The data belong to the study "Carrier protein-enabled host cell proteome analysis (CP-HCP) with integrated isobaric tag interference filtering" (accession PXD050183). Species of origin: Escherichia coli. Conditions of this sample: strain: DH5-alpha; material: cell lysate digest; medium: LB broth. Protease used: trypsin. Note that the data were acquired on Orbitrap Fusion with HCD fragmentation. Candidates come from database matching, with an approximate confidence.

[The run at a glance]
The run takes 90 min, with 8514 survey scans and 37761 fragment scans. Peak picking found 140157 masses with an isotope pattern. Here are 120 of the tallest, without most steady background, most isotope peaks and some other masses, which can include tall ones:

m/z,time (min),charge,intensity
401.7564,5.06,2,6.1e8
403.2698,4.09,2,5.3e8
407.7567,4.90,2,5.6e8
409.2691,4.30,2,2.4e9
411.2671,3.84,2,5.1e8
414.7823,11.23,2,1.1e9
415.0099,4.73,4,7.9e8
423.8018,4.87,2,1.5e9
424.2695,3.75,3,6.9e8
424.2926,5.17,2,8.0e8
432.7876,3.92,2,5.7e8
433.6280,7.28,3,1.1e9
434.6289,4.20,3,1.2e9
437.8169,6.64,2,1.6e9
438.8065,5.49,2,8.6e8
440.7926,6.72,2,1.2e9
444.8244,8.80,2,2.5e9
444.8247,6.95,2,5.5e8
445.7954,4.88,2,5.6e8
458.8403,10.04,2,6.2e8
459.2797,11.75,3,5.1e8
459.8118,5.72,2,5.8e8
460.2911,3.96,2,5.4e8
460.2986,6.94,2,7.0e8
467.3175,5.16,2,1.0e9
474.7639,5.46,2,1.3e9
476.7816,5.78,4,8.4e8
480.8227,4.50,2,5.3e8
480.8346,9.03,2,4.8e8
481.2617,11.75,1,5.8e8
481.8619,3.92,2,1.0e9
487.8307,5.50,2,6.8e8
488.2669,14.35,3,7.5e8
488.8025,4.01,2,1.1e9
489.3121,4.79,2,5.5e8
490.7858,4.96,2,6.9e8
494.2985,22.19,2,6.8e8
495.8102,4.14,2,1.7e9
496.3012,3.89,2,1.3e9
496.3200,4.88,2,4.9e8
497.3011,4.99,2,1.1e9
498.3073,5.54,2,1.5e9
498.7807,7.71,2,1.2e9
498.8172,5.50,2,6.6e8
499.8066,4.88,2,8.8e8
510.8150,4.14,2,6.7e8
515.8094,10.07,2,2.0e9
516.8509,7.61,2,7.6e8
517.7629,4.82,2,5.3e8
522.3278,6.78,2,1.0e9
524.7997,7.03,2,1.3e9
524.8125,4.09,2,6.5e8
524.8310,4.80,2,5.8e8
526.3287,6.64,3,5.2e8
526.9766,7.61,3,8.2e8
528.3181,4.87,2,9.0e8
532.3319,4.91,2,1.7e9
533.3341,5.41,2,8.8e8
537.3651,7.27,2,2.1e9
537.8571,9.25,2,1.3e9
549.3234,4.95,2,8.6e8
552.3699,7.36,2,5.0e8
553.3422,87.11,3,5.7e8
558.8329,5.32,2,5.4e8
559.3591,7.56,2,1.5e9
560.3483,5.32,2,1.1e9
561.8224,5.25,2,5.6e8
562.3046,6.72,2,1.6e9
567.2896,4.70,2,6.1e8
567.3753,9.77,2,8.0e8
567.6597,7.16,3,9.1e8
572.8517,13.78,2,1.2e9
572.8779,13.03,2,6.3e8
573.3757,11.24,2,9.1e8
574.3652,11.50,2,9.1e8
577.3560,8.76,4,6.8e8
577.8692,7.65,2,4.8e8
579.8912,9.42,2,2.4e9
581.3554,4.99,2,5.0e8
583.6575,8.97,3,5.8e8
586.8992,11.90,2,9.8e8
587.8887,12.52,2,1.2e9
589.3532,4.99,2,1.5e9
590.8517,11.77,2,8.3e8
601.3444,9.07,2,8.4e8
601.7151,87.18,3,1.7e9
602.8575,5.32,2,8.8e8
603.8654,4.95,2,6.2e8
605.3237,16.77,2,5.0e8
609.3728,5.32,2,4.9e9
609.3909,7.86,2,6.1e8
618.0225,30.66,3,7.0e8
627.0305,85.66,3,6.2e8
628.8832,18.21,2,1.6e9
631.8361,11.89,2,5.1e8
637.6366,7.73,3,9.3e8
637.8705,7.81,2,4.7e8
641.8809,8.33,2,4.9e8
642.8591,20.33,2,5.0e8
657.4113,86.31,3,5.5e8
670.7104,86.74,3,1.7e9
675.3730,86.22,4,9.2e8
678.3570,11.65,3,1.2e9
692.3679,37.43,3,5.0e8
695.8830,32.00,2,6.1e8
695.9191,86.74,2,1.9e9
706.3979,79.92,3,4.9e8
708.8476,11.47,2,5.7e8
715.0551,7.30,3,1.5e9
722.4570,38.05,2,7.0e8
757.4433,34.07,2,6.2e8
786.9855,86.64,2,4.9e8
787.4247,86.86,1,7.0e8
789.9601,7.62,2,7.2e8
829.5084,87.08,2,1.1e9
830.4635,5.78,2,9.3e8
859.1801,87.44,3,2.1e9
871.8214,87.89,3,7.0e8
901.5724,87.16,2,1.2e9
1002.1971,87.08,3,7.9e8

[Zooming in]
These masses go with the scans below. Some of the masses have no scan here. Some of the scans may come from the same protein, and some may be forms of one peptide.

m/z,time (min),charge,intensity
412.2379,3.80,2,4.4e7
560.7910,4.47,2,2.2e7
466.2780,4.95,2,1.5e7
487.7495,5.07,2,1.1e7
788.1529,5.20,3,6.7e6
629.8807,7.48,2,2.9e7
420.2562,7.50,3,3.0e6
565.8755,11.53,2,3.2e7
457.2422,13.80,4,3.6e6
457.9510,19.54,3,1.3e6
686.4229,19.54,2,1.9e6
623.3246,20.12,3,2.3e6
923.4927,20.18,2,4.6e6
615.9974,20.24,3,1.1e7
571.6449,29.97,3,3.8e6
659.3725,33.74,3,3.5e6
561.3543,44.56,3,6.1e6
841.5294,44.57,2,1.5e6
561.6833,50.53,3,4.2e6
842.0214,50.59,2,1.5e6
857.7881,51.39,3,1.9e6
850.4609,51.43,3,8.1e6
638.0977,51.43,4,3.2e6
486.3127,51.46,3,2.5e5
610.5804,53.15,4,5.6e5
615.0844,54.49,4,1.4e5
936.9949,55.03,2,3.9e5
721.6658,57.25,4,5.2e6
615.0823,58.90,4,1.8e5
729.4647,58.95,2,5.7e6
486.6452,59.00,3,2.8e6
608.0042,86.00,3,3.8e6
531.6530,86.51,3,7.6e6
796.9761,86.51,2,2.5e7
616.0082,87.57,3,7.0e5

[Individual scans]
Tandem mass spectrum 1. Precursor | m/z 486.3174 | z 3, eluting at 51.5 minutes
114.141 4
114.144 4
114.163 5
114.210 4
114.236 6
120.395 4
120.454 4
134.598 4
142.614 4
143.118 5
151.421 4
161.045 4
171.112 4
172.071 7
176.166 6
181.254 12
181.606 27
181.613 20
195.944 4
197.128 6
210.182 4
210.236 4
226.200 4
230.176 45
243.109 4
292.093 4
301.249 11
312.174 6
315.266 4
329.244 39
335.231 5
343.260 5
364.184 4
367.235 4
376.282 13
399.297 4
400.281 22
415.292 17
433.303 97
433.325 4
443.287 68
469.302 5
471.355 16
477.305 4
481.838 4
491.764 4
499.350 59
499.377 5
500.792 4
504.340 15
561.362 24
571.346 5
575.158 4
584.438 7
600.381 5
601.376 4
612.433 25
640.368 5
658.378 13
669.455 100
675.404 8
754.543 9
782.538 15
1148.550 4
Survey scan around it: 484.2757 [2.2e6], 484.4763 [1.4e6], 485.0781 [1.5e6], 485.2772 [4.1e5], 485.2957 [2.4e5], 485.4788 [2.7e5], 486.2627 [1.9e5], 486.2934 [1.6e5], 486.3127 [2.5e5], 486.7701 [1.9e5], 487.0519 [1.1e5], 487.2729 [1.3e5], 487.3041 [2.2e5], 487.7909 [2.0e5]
Explained peaks:
- a1, 315.266
- b1, 343.260
- y1, 376.282
- b2, 400.281
- y2-H2O, 415.292
- y2, 433.303
- a3, 471.355
- b3, 499.350
- y3, 504.340
- y4, 561.362
- a4, 584.438
- b4, 612.433
- y5-NH3, 658.378
- b5, 669.455
- y5, 675.404
- a6, 754.543
- b6, 782.538
Best candidate: [+229.1629]-IGVLGLNGAGK[+229.1629]
P(correct): 99%
From: Energy-dependent translational throttle protein EttA (ettA, P0A9W4)

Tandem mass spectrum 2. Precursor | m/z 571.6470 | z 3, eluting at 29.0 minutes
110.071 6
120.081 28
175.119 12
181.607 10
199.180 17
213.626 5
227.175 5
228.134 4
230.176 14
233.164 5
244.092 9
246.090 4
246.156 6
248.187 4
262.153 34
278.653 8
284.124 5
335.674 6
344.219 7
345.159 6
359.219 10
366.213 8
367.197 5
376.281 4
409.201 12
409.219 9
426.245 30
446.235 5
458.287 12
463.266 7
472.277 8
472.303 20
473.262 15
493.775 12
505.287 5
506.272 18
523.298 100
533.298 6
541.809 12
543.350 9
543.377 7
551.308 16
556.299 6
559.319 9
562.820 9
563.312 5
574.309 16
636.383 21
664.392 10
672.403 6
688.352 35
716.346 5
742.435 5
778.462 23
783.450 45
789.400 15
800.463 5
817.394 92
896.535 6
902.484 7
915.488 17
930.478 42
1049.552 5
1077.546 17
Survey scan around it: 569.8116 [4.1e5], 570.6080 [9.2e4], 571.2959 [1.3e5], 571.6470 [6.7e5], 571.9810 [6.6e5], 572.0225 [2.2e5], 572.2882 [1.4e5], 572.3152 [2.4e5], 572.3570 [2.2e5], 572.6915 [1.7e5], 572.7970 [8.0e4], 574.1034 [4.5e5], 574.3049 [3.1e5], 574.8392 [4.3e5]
Explained peaks:
- imm F, 120.081
- y1, 175.119
- y4^2, 213.626
- int NE, 244.092
- y5^2, 262.153
- b1, 344.219
- y4-NH3, 409.219
- y4, 426.245
- b2, 473.262
- y5-NH3, 506.272
- y5, 523.298
- b3-H2O, 556.299
- b3, 574.309
- y6, 636.383
- b4, 688.352
- y7, 783.450
- a5, 789.400
- b5, 817.394
- y8, 896.535
- a6, 902.484
- b6, 930.478
- a7, 1049.552
- b7, 1077.546
Best candidate: [+229.1629]-NETNELFIPPGPR
P(correct): 99%
From: Energy-dependent translational throttle protein EttA (ettA, P0A9W4)

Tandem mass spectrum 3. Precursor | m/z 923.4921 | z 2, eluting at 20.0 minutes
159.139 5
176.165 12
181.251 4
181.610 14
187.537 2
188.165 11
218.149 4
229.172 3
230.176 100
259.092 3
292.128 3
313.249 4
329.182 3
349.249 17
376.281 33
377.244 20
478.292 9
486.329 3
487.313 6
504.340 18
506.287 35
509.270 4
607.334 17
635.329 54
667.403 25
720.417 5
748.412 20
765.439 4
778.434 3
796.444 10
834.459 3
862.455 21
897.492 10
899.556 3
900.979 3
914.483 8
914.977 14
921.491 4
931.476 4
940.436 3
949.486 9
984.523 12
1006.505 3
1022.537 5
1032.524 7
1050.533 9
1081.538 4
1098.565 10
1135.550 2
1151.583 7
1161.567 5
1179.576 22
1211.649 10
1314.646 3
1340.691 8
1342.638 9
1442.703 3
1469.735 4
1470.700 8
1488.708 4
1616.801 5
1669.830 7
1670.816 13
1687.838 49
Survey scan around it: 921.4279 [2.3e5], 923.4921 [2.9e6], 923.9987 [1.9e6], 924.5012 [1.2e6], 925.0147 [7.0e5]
Explained peaks:
- int EE, 259.092
- int YQ, 292.128
- a1, 349.249
- y1, 376.281
- b1, 377.244
- a2, 478.292
- y2-H2O, 486.329
- y2-NH3, 487.313
- y2, 504.340
- b2, 506.287
- a3, 607.334
- b3, 635.329
- y3, 667.403
- a4, 720.417
- b4, 748.412
- y4-H2O, 778.434
- y4, 796.444
- a5, 834.459
- b5, 862.455
- y5, 897.492
- precursor-H2O^2, 914.483
- precursor-NH3^2, 914.977
- a6, 921.491
- b6-H2O, 931.476
- b6, 949.486
- y6, 984.523
- a7, 1022.537
- b7-H2O, 1032.524
- b7, 1050.533
- y7-NH3, 1081.538
- y7, 1098.565
- a8, 1151.583
- b8-H2O, 1161.567
- b8, 1179.576
- y8, 1211.649
- a9, 1314.646
- y9, 1340.691
- b9, 1342.638
- a10, 1442.703
- y10, 1469.735
- b10, 1470.700
Best candidate: [+229.1629]-FEELNSTEYQK[+229.1629]
P(correct): 99%
From: Energy-dependent translational throttle protein EttA (ettA, P0A9W4)

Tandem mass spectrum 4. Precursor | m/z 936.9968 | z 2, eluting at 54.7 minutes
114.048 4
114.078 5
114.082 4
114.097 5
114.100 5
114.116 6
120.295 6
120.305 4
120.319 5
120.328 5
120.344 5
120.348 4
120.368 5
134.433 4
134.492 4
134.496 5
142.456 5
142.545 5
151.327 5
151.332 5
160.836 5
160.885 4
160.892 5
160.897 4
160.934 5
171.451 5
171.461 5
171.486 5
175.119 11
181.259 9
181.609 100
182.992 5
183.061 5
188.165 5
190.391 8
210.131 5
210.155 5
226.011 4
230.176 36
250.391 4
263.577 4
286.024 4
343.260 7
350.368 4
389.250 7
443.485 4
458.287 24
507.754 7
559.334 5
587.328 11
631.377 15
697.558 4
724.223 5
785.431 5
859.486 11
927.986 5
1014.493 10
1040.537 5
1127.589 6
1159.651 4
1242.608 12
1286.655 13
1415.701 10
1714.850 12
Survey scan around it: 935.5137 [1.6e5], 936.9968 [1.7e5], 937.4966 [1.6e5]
Explained peaks:
- y1, 175.119
- b1, 343.260
- y3, 389.250
- b2, 458.287
- a3, 559.334
- b3, 587.328
- y5, 631.377
- b5, 785.431
- y7, 859.486
- precursor-H2O^2, 927.986
- b7, 1014.493
- b8, 1127.589
- b9, 1242.608
- y11, 1286.655
- y12, 1415.701
Best candidate: [+229.1629]-LDEPTNDLDIETLR
P(correct): 99%
From: Energy-dependent translational throttle protein EttA (ettA, P0A9W4)

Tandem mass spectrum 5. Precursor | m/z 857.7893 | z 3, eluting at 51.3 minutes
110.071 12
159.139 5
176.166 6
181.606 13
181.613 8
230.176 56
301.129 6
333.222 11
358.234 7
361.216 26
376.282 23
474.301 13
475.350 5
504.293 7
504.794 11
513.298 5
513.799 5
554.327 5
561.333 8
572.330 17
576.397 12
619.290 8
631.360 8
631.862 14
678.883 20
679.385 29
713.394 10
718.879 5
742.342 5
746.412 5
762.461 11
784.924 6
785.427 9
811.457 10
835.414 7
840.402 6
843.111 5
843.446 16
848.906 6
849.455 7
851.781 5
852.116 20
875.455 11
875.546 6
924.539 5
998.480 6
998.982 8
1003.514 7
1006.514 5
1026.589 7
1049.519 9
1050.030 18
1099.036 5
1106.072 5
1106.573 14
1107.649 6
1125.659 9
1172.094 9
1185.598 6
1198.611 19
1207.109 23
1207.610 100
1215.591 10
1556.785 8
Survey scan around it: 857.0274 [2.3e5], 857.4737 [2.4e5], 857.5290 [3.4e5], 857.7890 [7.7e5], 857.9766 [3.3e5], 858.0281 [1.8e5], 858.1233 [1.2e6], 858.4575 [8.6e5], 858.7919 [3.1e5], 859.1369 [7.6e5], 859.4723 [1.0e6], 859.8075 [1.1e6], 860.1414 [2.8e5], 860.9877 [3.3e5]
Explained peaks: no assignments
Best candidate: unknown

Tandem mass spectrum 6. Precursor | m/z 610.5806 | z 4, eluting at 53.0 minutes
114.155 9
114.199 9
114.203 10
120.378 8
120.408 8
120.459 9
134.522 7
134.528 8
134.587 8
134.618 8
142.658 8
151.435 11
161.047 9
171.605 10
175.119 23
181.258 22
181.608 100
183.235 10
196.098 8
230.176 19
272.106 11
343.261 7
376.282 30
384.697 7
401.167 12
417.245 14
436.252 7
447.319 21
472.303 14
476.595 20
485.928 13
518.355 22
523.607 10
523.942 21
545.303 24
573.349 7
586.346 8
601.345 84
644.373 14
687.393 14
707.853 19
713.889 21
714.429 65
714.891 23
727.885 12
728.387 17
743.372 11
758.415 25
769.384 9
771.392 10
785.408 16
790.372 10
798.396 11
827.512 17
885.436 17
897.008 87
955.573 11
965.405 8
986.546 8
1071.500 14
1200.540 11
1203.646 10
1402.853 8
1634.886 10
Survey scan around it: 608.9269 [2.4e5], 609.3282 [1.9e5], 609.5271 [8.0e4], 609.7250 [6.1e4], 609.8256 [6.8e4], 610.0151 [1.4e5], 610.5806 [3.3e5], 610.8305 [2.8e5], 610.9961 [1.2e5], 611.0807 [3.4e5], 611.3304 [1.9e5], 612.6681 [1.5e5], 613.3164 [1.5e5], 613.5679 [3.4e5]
Explained peaks:
- y1, 175.119
- b1, 343.261
- y3, 417.245
- y7^2, 436.252
- b2, 472.303
- b12^3, 523.607
- y4, 545.303
- a3, 573.349
- b3, 601.345
- y5, 644.373
- b4, 714.429
- b11^2, 727.885
- b11^2+i, 728.387
- y6, 758.415
- y14-NH3^2, 798.396
- b5, 827.512
- b6, 955.573
Best candidate: [+229.1629]-LEEIIQAHD[-18.0106]GHNLNVQLER
P(correct): 80%
From: Energy-dependent translational throttle protein EttA (ettA, P0A9W4), if the peptide is right

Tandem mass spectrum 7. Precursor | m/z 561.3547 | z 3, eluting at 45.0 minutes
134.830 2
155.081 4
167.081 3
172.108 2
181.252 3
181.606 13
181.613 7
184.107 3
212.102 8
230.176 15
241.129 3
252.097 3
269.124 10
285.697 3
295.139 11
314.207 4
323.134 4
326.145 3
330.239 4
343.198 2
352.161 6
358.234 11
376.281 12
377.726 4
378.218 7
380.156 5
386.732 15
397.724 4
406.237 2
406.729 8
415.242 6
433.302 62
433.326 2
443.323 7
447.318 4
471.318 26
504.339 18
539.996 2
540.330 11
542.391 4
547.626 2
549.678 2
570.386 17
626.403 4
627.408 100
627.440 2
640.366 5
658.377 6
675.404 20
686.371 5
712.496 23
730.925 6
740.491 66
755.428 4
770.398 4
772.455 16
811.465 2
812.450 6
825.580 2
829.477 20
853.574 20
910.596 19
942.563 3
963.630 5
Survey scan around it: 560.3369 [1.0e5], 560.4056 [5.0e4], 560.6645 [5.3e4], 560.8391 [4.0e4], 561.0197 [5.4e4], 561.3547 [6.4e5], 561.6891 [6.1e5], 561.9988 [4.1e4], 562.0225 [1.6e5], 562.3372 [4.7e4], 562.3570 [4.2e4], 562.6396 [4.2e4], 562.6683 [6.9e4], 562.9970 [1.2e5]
Explained peaks:
- int GP, 155.081
- int PN-CO, 184.107
- int PN, 212.102
- int GPN, 269.124
- a2, 330.239
- b2, 358.234
- y1, 376.281
- y6-NH3^2, 378.218
- y6^2, 386.732
- y7-NH3^2, 406.729
- y7^2, 415.242
- y2, 433.302
- a3, 443.323
- b3, 471.318
- y3, 504.339
- a4, 542.391
- b4, 570.386
- b5, 627.408
- y5-NH3, 658.377
- y5, 675.404
- a6, 712.496
- b6, 740.491
- y6-NH3, 755.428
- y6, 772.455
- y7-NH3, 812.450
- a7, 825.580
- y7, 829.477
- b7, 853.574
- b8, 910.596
- y8, 942.563
Best candidate: [+229.1629]-GAIVGIIGPNGAGK[+229.1629]
P(correct): 99%
From: Energy-dependent translational throttle protein EttA (ettA, P0A9W4)

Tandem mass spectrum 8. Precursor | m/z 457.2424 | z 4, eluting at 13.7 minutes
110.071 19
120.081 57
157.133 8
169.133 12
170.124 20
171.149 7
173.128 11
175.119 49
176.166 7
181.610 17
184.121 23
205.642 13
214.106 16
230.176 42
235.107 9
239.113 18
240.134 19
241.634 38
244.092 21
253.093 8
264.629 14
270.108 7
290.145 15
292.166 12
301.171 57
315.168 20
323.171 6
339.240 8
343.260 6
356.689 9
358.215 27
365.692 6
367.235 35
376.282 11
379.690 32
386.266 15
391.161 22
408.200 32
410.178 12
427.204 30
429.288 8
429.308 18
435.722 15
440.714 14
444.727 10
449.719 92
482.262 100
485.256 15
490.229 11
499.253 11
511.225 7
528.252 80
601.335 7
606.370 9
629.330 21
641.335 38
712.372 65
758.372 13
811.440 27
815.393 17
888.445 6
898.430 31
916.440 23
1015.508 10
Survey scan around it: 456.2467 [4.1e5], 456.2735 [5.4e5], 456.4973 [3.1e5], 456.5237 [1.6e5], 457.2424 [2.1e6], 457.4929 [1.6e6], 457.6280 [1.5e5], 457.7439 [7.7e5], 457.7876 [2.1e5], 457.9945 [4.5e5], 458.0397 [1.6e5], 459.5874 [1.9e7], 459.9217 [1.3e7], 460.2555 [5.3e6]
Explained peaks:
- imm H, 110.071
- imm F, 120.081
- y1, 175.119
- b1^2, 184.121
- y3^2, 214.106
- int TH, 239.113
- b2^2, 241.634
- int HD, 253.093
- y4^2, 264.629
- y2, 290.145
- b3^2, 315.168
- a1, 339.240
- y6^2, 356.689
- b1, 367.235
- b4^2, 379.690
- b5^2, 408.200
- y3-NH3, 410.178
- y3, 427.204
- b6-H2O^2, 449.719
- b2, 482.262
- b7-H2O^2, 499.253
- y4-NH3, 511.225
- y4, 528.252
- a3, 601.335
- b3, 629.330
- y5, 641.335
- y6, 712.372
- b4, 758.372
- y7, 811.440
- b5, 815.393
- a6, 888.445
- b6-H2O, 898.430
- b6, 916.440
- b7, 1015.508
Best candidate: [+229.1629]-HDFEGTVVAITHDR
P(correct): 99%
From: Energy-dependent translational throttle protein EttA (ettA, P0A9W4)

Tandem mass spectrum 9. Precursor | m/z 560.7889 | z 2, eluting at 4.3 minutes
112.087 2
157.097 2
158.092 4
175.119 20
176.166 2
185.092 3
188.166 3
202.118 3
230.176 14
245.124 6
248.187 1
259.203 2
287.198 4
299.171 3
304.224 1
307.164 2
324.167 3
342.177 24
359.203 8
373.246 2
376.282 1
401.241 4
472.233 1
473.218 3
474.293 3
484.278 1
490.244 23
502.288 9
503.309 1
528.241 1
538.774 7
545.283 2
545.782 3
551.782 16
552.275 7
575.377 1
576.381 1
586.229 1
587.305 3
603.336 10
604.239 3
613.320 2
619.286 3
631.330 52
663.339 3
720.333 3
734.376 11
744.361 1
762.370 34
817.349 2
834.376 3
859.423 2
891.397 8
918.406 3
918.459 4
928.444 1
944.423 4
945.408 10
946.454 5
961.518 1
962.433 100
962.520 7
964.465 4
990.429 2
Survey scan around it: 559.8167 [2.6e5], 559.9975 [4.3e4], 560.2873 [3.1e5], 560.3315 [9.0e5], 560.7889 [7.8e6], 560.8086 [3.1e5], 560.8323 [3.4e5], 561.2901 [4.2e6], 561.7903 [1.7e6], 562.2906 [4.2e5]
Explained peaks:
- imm R-NH3, 112.087
- int PS-CO, 157.097
- y1-NH3, 158.092
- y1, 175.119
- int PS, 185.092
- y2-NH3, 245.124
- y3-NH3, 342.177
- y3, 359.203
- a2, 373.246
- b2, 401.241
- y4-H2O, 472.233
- y4-NH3, 473.218
- a3, 474.293
- b3-H2O, 484.278
- y4, 490.244
- b3, 502.288
- precursor-H2O^2, 551.782
- precursor-NH3^2, 552.275
- a4, 603.336
- b4-H2O, 613.320
- y5, 619.286
- b4, 631.330
- y6, 720.333
- a5, 734.376
- b5-H2O, 744.361
- b5, 762.370
- y7-NH3, 817.349
- y7, 834.376
- b6, 859.423
- a7, 918.459
- b7-H2O, 928.444
- b7, 946.454
Best candidate: [+229.1629]-GNTEMPSR
P(correct): 99%
From: Energy-dependent translational throttle protein EttA (ettA, P0A9W4)

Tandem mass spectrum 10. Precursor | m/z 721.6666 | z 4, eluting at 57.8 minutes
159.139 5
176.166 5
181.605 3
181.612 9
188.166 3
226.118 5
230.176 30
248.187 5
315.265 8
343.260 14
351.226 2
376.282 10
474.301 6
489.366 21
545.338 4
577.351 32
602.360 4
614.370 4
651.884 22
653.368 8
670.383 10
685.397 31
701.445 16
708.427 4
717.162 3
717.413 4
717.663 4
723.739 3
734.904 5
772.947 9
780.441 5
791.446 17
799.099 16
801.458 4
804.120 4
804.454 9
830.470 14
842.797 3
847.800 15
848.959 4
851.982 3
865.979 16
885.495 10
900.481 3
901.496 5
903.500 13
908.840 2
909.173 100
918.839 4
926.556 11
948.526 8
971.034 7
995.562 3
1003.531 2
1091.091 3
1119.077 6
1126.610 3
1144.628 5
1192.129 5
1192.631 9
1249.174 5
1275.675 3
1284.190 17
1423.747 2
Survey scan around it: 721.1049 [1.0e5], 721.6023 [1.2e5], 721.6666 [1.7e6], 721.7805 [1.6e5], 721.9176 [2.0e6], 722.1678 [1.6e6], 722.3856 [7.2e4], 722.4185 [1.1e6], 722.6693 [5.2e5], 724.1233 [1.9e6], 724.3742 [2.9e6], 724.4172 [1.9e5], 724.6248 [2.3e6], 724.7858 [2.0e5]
Explained peaks:
- int PQ, 226.118
- a1, 315.265
- b1, 343.260
- y4^2, 351.226
- y1, 376.282
- b2, 474.301
- y2, 489.366
- b3, 545.338
- y8^2, 577.351
- b4, 602.360
- b8^2, 651.884
- b14^3, 653.368
- y10^2, 670.383
- y14^3, 685.397
- y4, 701.445
- b9^2, 708.427
- precursor-H2O^4, 717.162
- precursor-NH3^4, 717.413
- precursor-NH3^4+i, 717.663
- y15^3, 723.739
- y11^2, 734.904
- b10^2, 772.947
- y17^3, 780.441
- y12^2, 791.446
- b18^3, 799.099
- b11^2, 801.458
- y18^3, 804.120
- y18^3+i, 804.454
- b6, 830.470
- y19^3, 847.800
- y13^2, 848.959
- b12^2, 865.979
- b13^2, 901.496
- y6, 926.556
- b14-NH3^2, 971.034
Best candidate: [+229.1629]-IMAGIDK[+229.1629]DIEGEARPQPDIK[+229.1629]
P(correct): 99%
From: Energy-dependent translational throttle protein EttA (ettA, P0A9W4)

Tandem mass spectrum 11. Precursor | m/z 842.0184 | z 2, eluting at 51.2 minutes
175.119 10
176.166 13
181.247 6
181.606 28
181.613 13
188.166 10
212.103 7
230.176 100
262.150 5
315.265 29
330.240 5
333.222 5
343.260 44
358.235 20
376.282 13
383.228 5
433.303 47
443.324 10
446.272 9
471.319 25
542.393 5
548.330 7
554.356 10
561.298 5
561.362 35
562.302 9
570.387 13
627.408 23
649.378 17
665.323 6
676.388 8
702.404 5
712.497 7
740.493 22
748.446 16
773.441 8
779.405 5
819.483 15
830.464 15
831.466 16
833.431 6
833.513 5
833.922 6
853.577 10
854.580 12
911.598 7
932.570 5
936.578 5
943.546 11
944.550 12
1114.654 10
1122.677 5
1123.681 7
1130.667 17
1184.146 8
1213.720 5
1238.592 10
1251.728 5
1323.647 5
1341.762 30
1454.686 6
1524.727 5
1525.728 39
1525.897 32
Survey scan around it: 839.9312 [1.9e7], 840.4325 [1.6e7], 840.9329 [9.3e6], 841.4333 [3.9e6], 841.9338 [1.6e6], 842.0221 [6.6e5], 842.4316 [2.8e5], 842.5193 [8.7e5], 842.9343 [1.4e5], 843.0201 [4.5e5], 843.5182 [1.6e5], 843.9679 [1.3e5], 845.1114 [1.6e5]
Relative to scan 7, the neutral mass is about 0.98 Da heavier. The peaks in common include that scan's b2, b3, b4, b5, b6, b7, y1 and y2. Moved by the same mass: that scan's y5 to 676.388, y6 to 773.441, y7 to 830.464, y8 to 943.546.
Explained peaks:
- a2, 330.240
- b2, 358.235
- y1, 376.282
- y2, 433.303
- a3, 443.324
- b3, 471.319
- a4, 542.393
- y4, 561.362
- b4, 570.387
- b5, 627.408
- y5, 676.388
- a6, 712.497
- b6, 740.493
- y6, 773.441
- y7, 830.464
- y7+i, 831.466
- precursor-NH3^2, 833.513
- b7, 853.577
- y8, 943.546
- y8+i, 944.550
- b10, 1122.677
- b10+i, 1123.681
Best candidate: [+229.1629]-GAIVGIIGPN[+0.9840]GAGK[+229.1629]
P(correct): 99%
From: Energy-dependent translational throttle protein EttA (ettA, P0A9W4)

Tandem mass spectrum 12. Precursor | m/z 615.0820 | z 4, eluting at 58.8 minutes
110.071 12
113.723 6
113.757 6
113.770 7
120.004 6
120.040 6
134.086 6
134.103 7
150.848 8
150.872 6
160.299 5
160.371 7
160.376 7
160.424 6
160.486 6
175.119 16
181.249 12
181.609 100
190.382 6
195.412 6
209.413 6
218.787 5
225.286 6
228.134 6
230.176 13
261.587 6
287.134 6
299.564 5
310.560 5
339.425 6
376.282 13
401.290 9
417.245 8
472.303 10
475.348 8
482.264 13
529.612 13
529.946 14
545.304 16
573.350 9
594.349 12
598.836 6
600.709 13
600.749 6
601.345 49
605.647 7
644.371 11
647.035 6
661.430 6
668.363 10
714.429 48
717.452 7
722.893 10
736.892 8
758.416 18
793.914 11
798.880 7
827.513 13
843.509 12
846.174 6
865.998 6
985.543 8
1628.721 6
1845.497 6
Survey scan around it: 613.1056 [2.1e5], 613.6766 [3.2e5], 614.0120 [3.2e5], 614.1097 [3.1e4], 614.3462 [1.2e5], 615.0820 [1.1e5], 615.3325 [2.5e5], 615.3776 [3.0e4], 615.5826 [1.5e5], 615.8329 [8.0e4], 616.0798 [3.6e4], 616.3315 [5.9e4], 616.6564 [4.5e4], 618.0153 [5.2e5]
Explained peaks:
- imm H, 110.071
- y1, 175.119
- y2-NH3, 287.134
- y3, 417.245
- b2, 472.303
- b12^3, 529.612
- b12^3+i, 529.946
- y4, 545.304
- a3, 573.350
- b3, 601.345
- y5, 644.371
- b10^2, 668.363
- b4, 714.429
- b11^2, 736.892
- y6, 758.416
- b12^2, 793.914
- b5, 827.513
- y8, 985.543
Best candidate: [+229.1629]-LEEIIQAHDGHNLNVQLER
P(correct): 99%
From: Energy-dependent translational throttle protein EttA (ettA, P0A9W4)

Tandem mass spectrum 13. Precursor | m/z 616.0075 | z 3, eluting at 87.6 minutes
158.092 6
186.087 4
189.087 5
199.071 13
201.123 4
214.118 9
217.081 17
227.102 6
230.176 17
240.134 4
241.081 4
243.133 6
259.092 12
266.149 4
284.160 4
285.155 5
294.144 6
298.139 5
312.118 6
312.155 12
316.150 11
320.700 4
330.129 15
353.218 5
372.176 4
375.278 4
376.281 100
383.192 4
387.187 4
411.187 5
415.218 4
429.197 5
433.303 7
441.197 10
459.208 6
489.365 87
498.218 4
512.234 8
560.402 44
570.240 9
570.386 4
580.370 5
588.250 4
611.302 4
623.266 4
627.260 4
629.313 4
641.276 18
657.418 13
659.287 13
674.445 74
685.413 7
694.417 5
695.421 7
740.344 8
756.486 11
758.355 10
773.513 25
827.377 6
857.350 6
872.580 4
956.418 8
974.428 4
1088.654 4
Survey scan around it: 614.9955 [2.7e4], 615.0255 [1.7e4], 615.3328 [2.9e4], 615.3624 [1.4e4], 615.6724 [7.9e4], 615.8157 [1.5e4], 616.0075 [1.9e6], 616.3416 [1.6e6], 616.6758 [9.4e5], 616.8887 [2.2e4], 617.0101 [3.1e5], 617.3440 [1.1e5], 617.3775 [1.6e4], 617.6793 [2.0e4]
Explained peaks:
- int NA-CO, 158.092
- int NA, 186.087
- a2, 189.087
- b2-H2O, 199.071
- int SI, 201.123
- int VN, 214.118
- b2, 217.081
- int EE-H2O, 241.081
- int IE, 243.133
- int EE, 259.092
- int VNA, 285.155
- int VSE-H2O, 298.139
- int EEA-H2O, 312.118
- b3-H2O, 312.155
- int VSE, 316.150
- int EEA, 330.129
- int IEE, 372.176
- y1, 376.281
- int EAVS, 387.187
- int VSEV, 415.218
- int EEAV, 429.197
- b4-H2O, 441.197
- b4, 459.208
- y2, 489.365
- y3, 560.402
- b5-H2O, 570.240
- b5, 588.250
- b6-H2O, 641.276
- y4-NH3, 657.418
- b6, 659.287
- y4, 674.445
- y11^2, 694.417
- b7-H2O, 740.344
- y5-NH3, 756.486
- b7, 758.355
- y5, 773.513
- b8-H2O, 827.377
- y6, 872.580
- b9-H2O, 956.418
- b9, 974.428
- y8, 1088.654
Best candidate: ESIEEAVSEVVNALK[+229.1629]
P(correct): 99%
From: Energy-dependent translational throttle protein EttA (ettA, P0A9W4)

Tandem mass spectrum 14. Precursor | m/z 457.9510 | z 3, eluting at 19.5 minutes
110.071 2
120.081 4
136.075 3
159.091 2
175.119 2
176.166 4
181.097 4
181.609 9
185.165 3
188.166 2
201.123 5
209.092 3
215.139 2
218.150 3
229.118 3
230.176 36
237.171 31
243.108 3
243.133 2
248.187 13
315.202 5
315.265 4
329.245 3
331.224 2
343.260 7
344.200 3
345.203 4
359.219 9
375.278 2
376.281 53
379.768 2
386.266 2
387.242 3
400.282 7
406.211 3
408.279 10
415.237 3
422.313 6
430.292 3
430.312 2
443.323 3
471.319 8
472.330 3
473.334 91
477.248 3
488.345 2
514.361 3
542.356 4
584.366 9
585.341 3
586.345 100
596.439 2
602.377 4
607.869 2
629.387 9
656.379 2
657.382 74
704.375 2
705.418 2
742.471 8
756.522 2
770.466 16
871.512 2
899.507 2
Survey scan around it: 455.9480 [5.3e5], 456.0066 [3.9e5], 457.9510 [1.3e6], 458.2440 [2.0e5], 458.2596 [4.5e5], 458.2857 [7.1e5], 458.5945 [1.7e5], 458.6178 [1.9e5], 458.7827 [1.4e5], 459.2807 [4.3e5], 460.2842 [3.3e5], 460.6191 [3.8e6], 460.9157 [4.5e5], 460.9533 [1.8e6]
Explained peaks:
- y2^2, 237.171
- a1, 315.265
- b1, 343.260
- y1, 376.281
- b2, 400.282
- a3, 443.323
- b3, 471.319
- y2, 473.334
- y3-H2O, 584.366
- y3-NH3, 585.341
- b4, 586.345
- y3, 602.377
- a5, 629.387
- b5, 657.382
- a6, 742.471
- b6, 770.466
- b7, 899.507
Best candidate: [+229.1629]-LGADALEPK[+229.1629]
P(correct): 99%
From: Energy-dependent translational throttle protein EttA (ettA, P0A9W4)

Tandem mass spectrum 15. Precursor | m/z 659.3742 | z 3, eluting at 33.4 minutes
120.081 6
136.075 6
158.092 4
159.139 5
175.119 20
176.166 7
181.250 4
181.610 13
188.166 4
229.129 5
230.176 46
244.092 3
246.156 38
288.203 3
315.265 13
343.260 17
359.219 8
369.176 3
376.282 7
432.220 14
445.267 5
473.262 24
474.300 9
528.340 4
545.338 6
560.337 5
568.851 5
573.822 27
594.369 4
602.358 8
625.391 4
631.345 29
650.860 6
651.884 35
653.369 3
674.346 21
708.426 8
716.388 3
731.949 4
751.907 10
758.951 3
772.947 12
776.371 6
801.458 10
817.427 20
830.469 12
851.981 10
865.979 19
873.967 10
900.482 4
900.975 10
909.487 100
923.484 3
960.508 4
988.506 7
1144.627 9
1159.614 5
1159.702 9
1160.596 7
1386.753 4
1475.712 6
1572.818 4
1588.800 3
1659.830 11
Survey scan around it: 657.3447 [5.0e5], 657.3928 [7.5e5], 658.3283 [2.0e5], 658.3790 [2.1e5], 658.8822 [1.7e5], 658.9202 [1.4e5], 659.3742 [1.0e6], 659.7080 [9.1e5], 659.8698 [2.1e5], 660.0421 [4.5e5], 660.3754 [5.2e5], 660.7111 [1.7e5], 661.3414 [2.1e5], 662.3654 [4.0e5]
Compared with scan 10, the neutral mass is about 907.54 Da lighter. The peaks in common include that scan's b3, b4, b6, b8^2, b9^2, b10^2, b11^2 and b12^2.
Explained peaks:
- y1-NH3, 158.092
- y1, 175.119
- y2-NH3, 229.129
- y2, 246.156
- a1, 315.265
- b1, 343.260
- y4, 432.220
- b2, 474.300
- b3, 545.338
- y8^2, 573.822
- b7^2, 594.369
- b4, 602.358
- y9^2, 631.345
- b8^2, 651.884
- precursor-H2O^3, 653.369
- y6, 674.346
- b9^2, 708.426
- y11^2, 716.388
- y12^2, 751.907
- b10^2, 772.947
- b11^2, 801.458
- y13^2, 817.427
- b6, 830.469
- b12^2, 865.979
Best candidate: [+229.1629]-IMAGIDK[+229.1629]DIEGEAR
P(correct): 99%
From: Energy-dependent translational throttle protein EttA (ettA, P0A9W4)

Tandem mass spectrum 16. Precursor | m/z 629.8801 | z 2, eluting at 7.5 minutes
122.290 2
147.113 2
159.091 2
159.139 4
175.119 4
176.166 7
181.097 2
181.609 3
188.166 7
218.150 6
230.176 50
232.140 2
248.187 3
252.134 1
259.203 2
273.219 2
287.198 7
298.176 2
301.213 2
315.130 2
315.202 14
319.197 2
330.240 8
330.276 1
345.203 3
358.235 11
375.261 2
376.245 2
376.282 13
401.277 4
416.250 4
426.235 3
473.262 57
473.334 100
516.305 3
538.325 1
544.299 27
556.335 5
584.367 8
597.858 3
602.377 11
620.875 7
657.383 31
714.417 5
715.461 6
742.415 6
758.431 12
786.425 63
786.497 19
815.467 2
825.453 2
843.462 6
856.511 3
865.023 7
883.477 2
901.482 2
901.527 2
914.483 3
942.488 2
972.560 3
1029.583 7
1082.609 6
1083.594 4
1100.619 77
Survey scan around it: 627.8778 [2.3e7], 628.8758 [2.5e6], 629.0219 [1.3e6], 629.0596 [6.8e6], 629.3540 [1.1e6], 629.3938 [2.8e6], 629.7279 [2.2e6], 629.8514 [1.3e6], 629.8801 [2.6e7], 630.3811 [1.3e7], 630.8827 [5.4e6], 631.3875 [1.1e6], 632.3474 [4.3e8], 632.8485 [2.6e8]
Against scan 14, the neutral mass is about 113.09 Da lighter. Shared peaks include scan 14's y1, y2 and y3. Moved by the same mass: that scan's b2 to 287.198 (b1 here), b3 to 358.235 (b2 here), b4 to 473.262 (b3 here), b5 to 544.299 (b4 here), b6 to 657.383 (b5 here).
Explained peaks:
- a1, 259.203
- b1, 287.198
- a2, 330.240
- b2, 358.235
- y1, 376.282
- b3, 473.262
- y2, 473.334
- a4, 516.305
- b4, 544.299
- y3-H2O, 584.367
- y3, 602.377
- precursor-H2O^2, 620.875
- b5, 657.383
- y4, 715.461
- a6, 758.431
- b6, 786.425
- y5, 786.497
- b7, 883.477
- y6, 901.527
- y7, 972.560
Best candidate: [+229.1629]-GADALEPK[+229.1629]
P(correct): 99%
From: Energy-dependent translational throttle protein EttA (ettA, P0A9W4)

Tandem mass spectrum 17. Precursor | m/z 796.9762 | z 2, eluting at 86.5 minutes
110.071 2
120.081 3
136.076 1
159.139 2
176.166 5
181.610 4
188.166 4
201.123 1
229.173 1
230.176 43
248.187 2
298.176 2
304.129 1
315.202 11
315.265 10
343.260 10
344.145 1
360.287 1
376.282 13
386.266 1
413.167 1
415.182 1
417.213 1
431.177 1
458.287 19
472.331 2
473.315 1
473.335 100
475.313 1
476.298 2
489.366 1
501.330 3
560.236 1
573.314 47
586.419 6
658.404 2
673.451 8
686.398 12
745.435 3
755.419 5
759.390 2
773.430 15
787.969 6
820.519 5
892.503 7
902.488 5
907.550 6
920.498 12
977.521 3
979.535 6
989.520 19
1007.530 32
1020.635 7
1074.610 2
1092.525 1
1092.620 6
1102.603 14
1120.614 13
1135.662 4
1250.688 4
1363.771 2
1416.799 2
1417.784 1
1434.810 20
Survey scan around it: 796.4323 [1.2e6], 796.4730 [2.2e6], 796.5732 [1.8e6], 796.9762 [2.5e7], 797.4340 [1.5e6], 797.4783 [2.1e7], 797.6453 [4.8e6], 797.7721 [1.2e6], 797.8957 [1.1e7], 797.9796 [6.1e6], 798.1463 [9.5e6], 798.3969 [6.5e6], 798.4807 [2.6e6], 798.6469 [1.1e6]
Explained peaks:
- imm F, 120.081
- int LS, 201.123
- int SIP, 298.176
- a1, 315.265
- b1, 343.260
- int DDL, 344.145
- y1, 376.282
- int DDLS, 431.177
- b2, 458.287
- y2, 473.335
- b3, 573.314
- y3, 586.419
- a4, 658.404
- y4, 673.451
- b4, 686.398
- a5, 745.435
- b5-H2O, 755.419
- b5, 773.430
- precursor-H2O^2, 787.969
- y5, 820.519
- a6, 892.503
- b6-H2O, 902.488
- y6, 907.550
- b6, 920.498
- a7, 979.535
- b7-H2O, 989.520
- b7, 1007.530
- y7, 1020.635
- a8, 1092.620
- b8-H2O, 1102.603
- b8, 1120.614
- y8, 1135.662
- y9, 1250.688
Best candidate: [+229.1629]-IDDLSFSIPK[+229.1629]
P(correct): 99%
From: Energy-dependent translational throttle protein EttA (ettA, P0A9W4)

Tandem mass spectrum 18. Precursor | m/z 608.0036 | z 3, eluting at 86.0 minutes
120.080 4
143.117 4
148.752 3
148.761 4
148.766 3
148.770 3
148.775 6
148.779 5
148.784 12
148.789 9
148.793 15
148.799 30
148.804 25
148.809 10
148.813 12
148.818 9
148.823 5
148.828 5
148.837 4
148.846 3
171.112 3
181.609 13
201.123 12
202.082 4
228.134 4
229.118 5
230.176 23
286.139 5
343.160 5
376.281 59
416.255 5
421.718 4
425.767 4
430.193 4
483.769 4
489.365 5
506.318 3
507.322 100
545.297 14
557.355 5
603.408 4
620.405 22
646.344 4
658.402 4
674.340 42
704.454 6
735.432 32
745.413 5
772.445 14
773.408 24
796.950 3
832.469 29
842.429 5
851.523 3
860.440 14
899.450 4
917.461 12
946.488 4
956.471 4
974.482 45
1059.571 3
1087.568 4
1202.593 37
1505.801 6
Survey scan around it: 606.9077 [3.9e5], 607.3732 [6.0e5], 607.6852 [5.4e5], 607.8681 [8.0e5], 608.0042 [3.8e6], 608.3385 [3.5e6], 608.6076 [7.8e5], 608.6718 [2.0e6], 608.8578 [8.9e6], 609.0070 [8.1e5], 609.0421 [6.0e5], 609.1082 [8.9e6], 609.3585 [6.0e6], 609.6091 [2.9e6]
Explained peaks:
- int GL-CO, 143.117
- int GL, 171.112
- int EV-CO, 201.123
- int SGG, 202.082
- int GGL, 228.134
- int EV, 229.118
- int GLD, 286.139
- y1, 376.281
- b1, 416.255
- y2, 507.322
- b2, 545.297
- y3, 620.405
- a3, 646.344
- b3, 674.340
- y4, 735.432
- a4, 745.413
- b4, 773.408
- b5-H2O, 842.429
- b5, 860.440
- b6-H2O, 899.450
- b6, 917.461
- a7, 946.488
- b7-H2O, 956.471
- b7, 974.482
- a8, 1059.571
- b8, 1087.568
- b9, 1202.593
Best candidate: [+229.1629]-WEEVSGGLDIMK[+229.1629]
P(correct): 99%
From: Energy-dependent translational throttle protein EttA (ettA, P0A9W4)

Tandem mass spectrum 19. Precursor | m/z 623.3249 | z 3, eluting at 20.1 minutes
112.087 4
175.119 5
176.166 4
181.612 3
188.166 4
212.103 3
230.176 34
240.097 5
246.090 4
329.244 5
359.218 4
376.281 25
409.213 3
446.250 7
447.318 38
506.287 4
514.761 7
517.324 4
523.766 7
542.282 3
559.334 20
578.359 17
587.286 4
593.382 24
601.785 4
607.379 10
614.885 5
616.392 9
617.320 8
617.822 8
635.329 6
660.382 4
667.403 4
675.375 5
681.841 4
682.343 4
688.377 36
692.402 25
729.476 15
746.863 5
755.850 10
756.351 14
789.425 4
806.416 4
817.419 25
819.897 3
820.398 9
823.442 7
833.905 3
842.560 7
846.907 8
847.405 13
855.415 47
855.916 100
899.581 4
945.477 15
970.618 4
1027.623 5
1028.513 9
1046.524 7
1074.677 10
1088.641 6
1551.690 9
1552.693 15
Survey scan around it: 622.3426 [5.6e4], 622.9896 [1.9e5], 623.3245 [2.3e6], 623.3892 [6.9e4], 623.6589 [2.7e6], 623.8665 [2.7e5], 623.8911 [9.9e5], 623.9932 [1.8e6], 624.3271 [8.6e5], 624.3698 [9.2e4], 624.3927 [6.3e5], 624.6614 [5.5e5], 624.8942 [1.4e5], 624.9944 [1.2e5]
Explained peaks: no assignments
Best candidate: none found

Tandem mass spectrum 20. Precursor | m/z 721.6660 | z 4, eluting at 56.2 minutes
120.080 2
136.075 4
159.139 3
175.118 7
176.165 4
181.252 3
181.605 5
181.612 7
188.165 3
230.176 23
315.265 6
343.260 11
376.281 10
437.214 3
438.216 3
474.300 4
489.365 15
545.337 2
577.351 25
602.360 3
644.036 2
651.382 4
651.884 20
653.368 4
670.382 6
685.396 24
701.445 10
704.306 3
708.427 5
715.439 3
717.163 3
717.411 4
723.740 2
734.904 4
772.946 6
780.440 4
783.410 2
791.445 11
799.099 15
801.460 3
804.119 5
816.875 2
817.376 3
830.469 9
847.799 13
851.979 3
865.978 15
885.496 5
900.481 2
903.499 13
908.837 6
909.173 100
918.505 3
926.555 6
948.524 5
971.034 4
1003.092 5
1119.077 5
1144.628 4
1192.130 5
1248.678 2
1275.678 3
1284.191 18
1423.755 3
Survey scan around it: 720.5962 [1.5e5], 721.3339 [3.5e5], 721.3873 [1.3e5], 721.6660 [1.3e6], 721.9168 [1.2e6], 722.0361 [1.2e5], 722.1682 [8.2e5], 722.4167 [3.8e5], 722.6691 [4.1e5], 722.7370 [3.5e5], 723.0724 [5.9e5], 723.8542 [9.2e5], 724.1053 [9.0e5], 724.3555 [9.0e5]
The same precursor as scan 10, but 2 min earlier. Shared peaks include scan 10's y10^2, y11^2, y12^2, y14^3, y15^3, y17^3, y18^3 and y19^3.
Explained peaks:
- a1, 315.265
- b1, 343.260
- y1, 376.281
- b2, 474.300
- y2, 489.365
- b3, 545.337
- y8^2, 577.351
- b4, 602.360
- b8^2, 651.884
- b14^3, 653.368
- y10^2, 670.382
- y14^3, 685.396
- y4, 701.445
- b9^2, 708.427
- b5, 715.439
- precursor-H2O^4, 717.163
- precursor-NH3^4, 717.411
- y15^3, 723.740
- y11^2, 734.904
- b10^2, 772.946
- y17^3, 780.440
- y12^2, 791.445
- b18^3, 799.099
- b11^2, 801.460
- y18^3, 804.119
- b6, 830.469
- y19^3, 847.799
- b12^2, 865.978
- y6, 926.555
- b14-NH3^2, 971.034
Best candidate: [+229.1629]-IMAGIDK[+229.1629]DIEGEARPQPDIK[+229.1629]
P(correct): 99%
From: Energy-dependent translational throttle protein EttA (ettA, P0A9W4)

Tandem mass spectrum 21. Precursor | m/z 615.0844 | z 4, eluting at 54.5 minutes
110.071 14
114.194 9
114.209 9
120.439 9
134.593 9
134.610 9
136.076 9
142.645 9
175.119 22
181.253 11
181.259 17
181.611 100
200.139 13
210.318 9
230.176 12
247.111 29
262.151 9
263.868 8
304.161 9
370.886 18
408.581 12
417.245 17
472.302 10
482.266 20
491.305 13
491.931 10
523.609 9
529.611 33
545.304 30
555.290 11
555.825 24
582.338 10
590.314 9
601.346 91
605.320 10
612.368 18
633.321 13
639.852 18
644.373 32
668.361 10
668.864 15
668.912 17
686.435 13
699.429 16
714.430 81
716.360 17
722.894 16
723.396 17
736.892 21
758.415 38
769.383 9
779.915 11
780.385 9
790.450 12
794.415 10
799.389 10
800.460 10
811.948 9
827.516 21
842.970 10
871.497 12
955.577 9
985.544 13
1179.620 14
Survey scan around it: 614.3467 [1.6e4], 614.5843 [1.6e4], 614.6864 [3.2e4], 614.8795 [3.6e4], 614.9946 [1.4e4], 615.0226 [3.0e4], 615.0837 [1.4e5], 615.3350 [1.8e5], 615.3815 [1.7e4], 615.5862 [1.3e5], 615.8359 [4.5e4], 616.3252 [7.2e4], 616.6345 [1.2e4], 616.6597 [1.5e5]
Same precursor as scan 12, but 4 min earlier. Recurring here: scan 12's b11^2, b12^3, y1, y3, y4, y5, y6 and y8.
Explained peaks:
- imm H, 110.071
- y1, 175.119
- y2, 304.161
- y3, 417.245
- b2, 472.302
- b12^3, 529.611
- y4, 545.304
- b8^2, 582.338
- y10^2, 590.314
- b3, 601.346
- b14^3, 605.320
- b9^2, 639.852
- y5, 644.373
- b10^2, 668.361
- b10^2+i, 668.864
- a4, 686.435
- b4, 714.430
- y12^2, 716.360
- b11^2, 736.892
- y6, 758.415
- b5, 827.516
- y7, 871.497
- b6, 955.577
- y8, 985.544
- y10, 1179.620
Best candidate: [+229.1629]-LEEIIQAHDGHNLNVQLER
P(correct): 99%
From: Energy-dependent translational throttle protein EttA (ettA, P0A9W4)

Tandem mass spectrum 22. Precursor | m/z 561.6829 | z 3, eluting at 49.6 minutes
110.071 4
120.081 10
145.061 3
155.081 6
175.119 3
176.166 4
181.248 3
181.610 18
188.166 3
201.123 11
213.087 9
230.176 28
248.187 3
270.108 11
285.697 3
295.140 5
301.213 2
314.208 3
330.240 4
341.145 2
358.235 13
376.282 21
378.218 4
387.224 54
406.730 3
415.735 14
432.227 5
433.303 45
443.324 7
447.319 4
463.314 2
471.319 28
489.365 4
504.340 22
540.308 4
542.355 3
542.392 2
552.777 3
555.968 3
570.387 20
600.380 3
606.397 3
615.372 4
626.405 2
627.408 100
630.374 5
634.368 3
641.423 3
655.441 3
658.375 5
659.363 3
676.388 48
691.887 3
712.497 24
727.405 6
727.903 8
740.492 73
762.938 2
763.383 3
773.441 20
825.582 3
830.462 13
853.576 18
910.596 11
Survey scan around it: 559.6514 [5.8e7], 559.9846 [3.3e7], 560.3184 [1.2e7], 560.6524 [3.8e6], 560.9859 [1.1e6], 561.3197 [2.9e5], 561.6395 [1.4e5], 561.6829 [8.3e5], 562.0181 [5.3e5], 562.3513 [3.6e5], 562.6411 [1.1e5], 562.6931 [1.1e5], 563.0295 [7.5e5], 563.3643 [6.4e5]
The same neutral mass as scan 11, in a different charge state, but 2 min earlier. Recurring here: that scan's b5, b6, b7, y1, y2, y5, y6 and y7.
Explained peaks:
- int GP, 155.081
- int PN[+0.9840], 213.087
- int GPN[+0.9840], 270.108
- a2, 330.240
- int PN[+0.9840]GA, 341.145
- b2, 358.235
- y1, 376.282
- y6^2, 387.224
- y7^2, 415.735
- y2, 433.303
- a3, 443.324
- b3, 471.319
- y3, 504.340
- a4, 542.392
- b4, 570.387
- b5, 627.408
- y5-NH3, 659.363
- y5, 676.388
- a6, 712.497
- b6, 740.492
- y6, 773.441
- a7, 825.582
- y7, 830.462
- b7, 853.576
- b8, 910.596
Best candidate: [+229.1629]-GAIVGIIGPN[+0.9840]GAGK[+229.1629]
P(correct): 90%
From: Energy-dependent translational throttle protein EttA (ettA, P0A9W4)

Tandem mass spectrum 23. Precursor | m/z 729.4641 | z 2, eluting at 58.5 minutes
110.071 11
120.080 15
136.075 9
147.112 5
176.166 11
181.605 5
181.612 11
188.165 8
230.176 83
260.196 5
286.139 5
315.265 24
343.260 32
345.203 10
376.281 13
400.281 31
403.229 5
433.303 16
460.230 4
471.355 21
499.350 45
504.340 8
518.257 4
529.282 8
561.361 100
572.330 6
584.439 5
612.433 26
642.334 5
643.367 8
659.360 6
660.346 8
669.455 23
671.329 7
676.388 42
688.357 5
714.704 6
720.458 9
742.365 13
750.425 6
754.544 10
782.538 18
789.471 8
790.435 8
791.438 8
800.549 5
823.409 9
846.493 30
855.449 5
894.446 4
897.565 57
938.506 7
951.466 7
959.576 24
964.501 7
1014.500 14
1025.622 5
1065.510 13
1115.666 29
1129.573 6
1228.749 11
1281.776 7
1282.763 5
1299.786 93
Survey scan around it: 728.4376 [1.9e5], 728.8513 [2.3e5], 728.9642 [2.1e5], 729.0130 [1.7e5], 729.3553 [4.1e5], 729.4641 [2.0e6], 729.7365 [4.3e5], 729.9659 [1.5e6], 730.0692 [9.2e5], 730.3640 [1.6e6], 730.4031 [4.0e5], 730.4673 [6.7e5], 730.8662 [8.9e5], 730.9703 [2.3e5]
Compared with scan 1, the neutral mass is about 0.98 Da heavier. Recurring here: that scan's b3, b4, b5, b6, y1, y2, y3 and y4. Moved by the same mass: that scan's y5 to 676.388.
Explained peaks:
- a1, 315.265
- b1, 343.260
- y1, 376.281
- b2, 400.281
- y2, 433.303
- a3, 471.355
- b3, 499.350
- y3, 504.340
- y4, 561.361
- a4, 584.439
- b4, 612.433
- y5-NH3, 659.360
- b5, 669.455
- y5, 676.388
- precursor-H2O^2, 720.458
- a6, 754.544
- b6, 782.538
- y6, 789.471
- y7, 846.493
- b7, 897.565
- y8, 959.576
- b9, 1025.622
- y10, 1115.666
Best candidate: [+229.1629]-IGVLGLN[+0.9840]GAGK[+229.1629]
P(correct): 99%
From: Energy-dependent translational throttle protein EttA (ettA, P0A9W4)

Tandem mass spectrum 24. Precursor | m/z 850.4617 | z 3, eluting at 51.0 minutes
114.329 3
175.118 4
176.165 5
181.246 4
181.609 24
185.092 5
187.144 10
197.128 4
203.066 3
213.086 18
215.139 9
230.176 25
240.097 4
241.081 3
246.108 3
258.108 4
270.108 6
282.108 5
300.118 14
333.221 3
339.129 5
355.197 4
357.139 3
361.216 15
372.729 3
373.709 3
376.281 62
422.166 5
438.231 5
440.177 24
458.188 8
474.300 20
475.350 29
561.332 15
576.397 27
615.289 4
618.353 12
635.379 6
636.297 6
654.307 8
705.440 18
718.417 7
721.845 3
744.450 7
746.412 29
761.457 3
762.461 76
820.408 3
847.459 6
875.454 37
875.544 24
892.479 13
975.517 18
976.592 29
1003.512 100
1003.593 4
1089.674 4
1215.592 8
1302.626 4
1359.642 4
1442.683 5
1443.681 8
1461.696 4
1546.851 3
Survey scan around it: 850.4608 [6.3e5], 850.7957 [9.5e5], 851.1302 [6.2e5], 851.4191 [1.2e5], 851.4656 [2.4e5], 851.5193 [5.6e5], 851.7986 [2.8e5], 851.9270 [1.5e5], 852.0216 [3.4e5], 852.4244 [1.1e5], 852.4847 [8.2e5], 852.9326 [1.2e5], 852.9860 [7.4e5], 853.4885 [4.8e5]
Explained peaks:
- int PD-CO, 185.092
- int TI-CO, 187.144
- int TI-H2O, 197.128
- int DS, 203.066
- int PD, 213.086
- int TI, 215.139
- int QE-H2O, 240.097
- int SGT, 246.108
- int QE, 258.108
- int PDS-H2O, 282.108
- int PDS, 300.118
- a1, 333.221
- b1, 361.216
- y5-H2O^2, 372.729
- y1, 376.281
- int PDSGT, 458.188
- b2, 474.300
- y2, 475.350
- b3, 561.332
- y3, 576.397
- b4, 618.353
- y4, 705.440
- a5, 718.417
- y5-H2O, 744.450
- b5, 746.412
- y5, 762.461
- a6, 847.459
- b6, 875.454
- y6, 875.544
- a7, 975.517
- y7, 976.592
- b7, 1003.512
- y8, 1089.674
- b9, 1215.592
- b10, 1302.626
- b11, 1359.642
- b12-H2O, 1442.683
- b12-NH3, 1443.681
- y13, 1546.851
Best candidate: [+229.1629]-MISGQEQPDSGTITLGETVK[+229.1629]
P(correct): 99%
From: Energy-dependent translational throttle protein EttA (ettA, P0A9W4)

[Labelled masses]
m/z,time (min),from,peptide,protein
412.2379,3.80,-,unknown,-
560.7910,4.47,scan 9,[+229.1629]-GNTEMPSR,ettA
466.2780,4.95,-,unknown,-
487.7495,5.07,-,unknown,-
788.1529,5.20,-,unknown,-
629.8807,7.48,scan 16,[+229.1629]-GADALEPK[+229.1629],ettA
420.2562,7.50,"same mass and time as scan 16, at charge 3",[+229.1629]-GADALEPK[+229.1629],ettA
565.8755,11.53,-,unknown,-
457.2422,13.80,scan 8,[+229.1629]-HDFEGTVVAITHDR,ettA
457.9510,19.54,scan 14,[+229.1629]-LGADALEPK[+229.1629],ettA
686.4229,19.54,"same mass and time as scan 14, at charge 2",[+229.1629]-LGADALEPK[+229.1629],ettA
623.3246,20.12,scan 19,unknown,-
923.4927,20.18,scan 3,[+229.1629]-FEELNSTEYQK[+229.1629],ettA
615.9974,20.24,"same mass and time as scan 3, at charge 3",[+229.1629]-FEELNSTEYQK[+229.1629],ettA
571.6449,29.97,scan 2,[+229.1629]-NETNELFIPPGPR,ettA
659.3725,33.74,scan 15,[+229.1629]-IMAGIDK[+229.1629]DIEGEAR,ettA
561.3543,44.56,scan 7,[+229.1629]-GAIVGIIGPNGAGK[+229.1629],ettA
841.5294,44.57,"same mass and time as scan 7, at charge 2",[+229.1629]-GAIVGIIGPNGAGK[+229.1629],ettA
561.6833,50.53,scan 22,[+229.1629]-GAIVGIIGPN[+0.9840]GAGK[+229.1629],ettA
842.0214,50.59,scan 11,[+229.1629]-GAIVGIIGPN[+0.9840]GAGK[+229.1629],ettA
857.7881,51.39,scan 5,unknown,-
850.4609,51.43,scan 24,[+229.1629]-MISGQEQPDSGTITLGETVK[+229.1629],ettA
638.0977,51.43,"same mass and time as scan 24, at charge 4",[+229.1629]-MISGQEQPDSGTITLGETVK[+229.1629],ettA
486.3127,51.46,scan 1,[+229.1629]-IGVLGLNGAGK[+229.1629],ettA
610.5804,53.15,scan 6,[+229.1629]-LEEIIQAHD[-18.0106]GHNLNVQLER (uncertain),"ettA, if the peptide is right"
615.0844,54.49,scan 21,[+229.1629]-LEEIIQAHDGHNLNVQLER,ettA
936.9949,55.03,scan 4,[+229.1629]-LDEPTNDLDIETLR,ettA
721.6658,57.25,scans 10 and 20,[+229.1629]-IMAGIDK[+229.1629]DIEGEARPQPDIK[+229.1629],ettA
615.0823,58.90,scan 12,[+229.1629]-LEEIIQAHDGHNLNVQLER,ettA
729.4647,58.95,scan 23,[+229.1629]-IGVLGLN[+0.9840]GAGK[+229.1629],ettA
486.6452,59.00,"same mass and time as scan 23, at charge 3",[+229.1629]-IGVLGLN[+0.9840]GAGK[+229.1629],ettA
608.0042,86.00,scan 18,[+229.1629]-WEEVSGGLDIMK[+229.1629],ettA
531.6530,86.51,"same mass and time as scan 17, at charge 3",[+229.1629]-IDDLSFSIPK[+229.1629],ettA
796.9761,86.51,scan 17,[+229.1629]-IDDLSFSIPK[+229.1629],ettA
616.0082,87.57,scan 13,ESIEEAVSEVVNALK[+229.1629],ettA

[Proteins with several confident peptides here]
- Scans 1, 2, 3, 4, 7, 8, 9, 10, 11, 12, 13, 14, 15, 16, 17, 18, 20, 21, 22, 23 and 24: 16 peptides of Energy-dependent translational throttle protein EttA (ettA, P0A9W4). These scans cover residues 35-45, 51-70, 88-102, 128-146, 206-219, 294-304, 306-318, 339-362, 368-387, 405-416, 418-425, 468-481 and 538-546 of its 555 residues. Scan 6 may belong here too.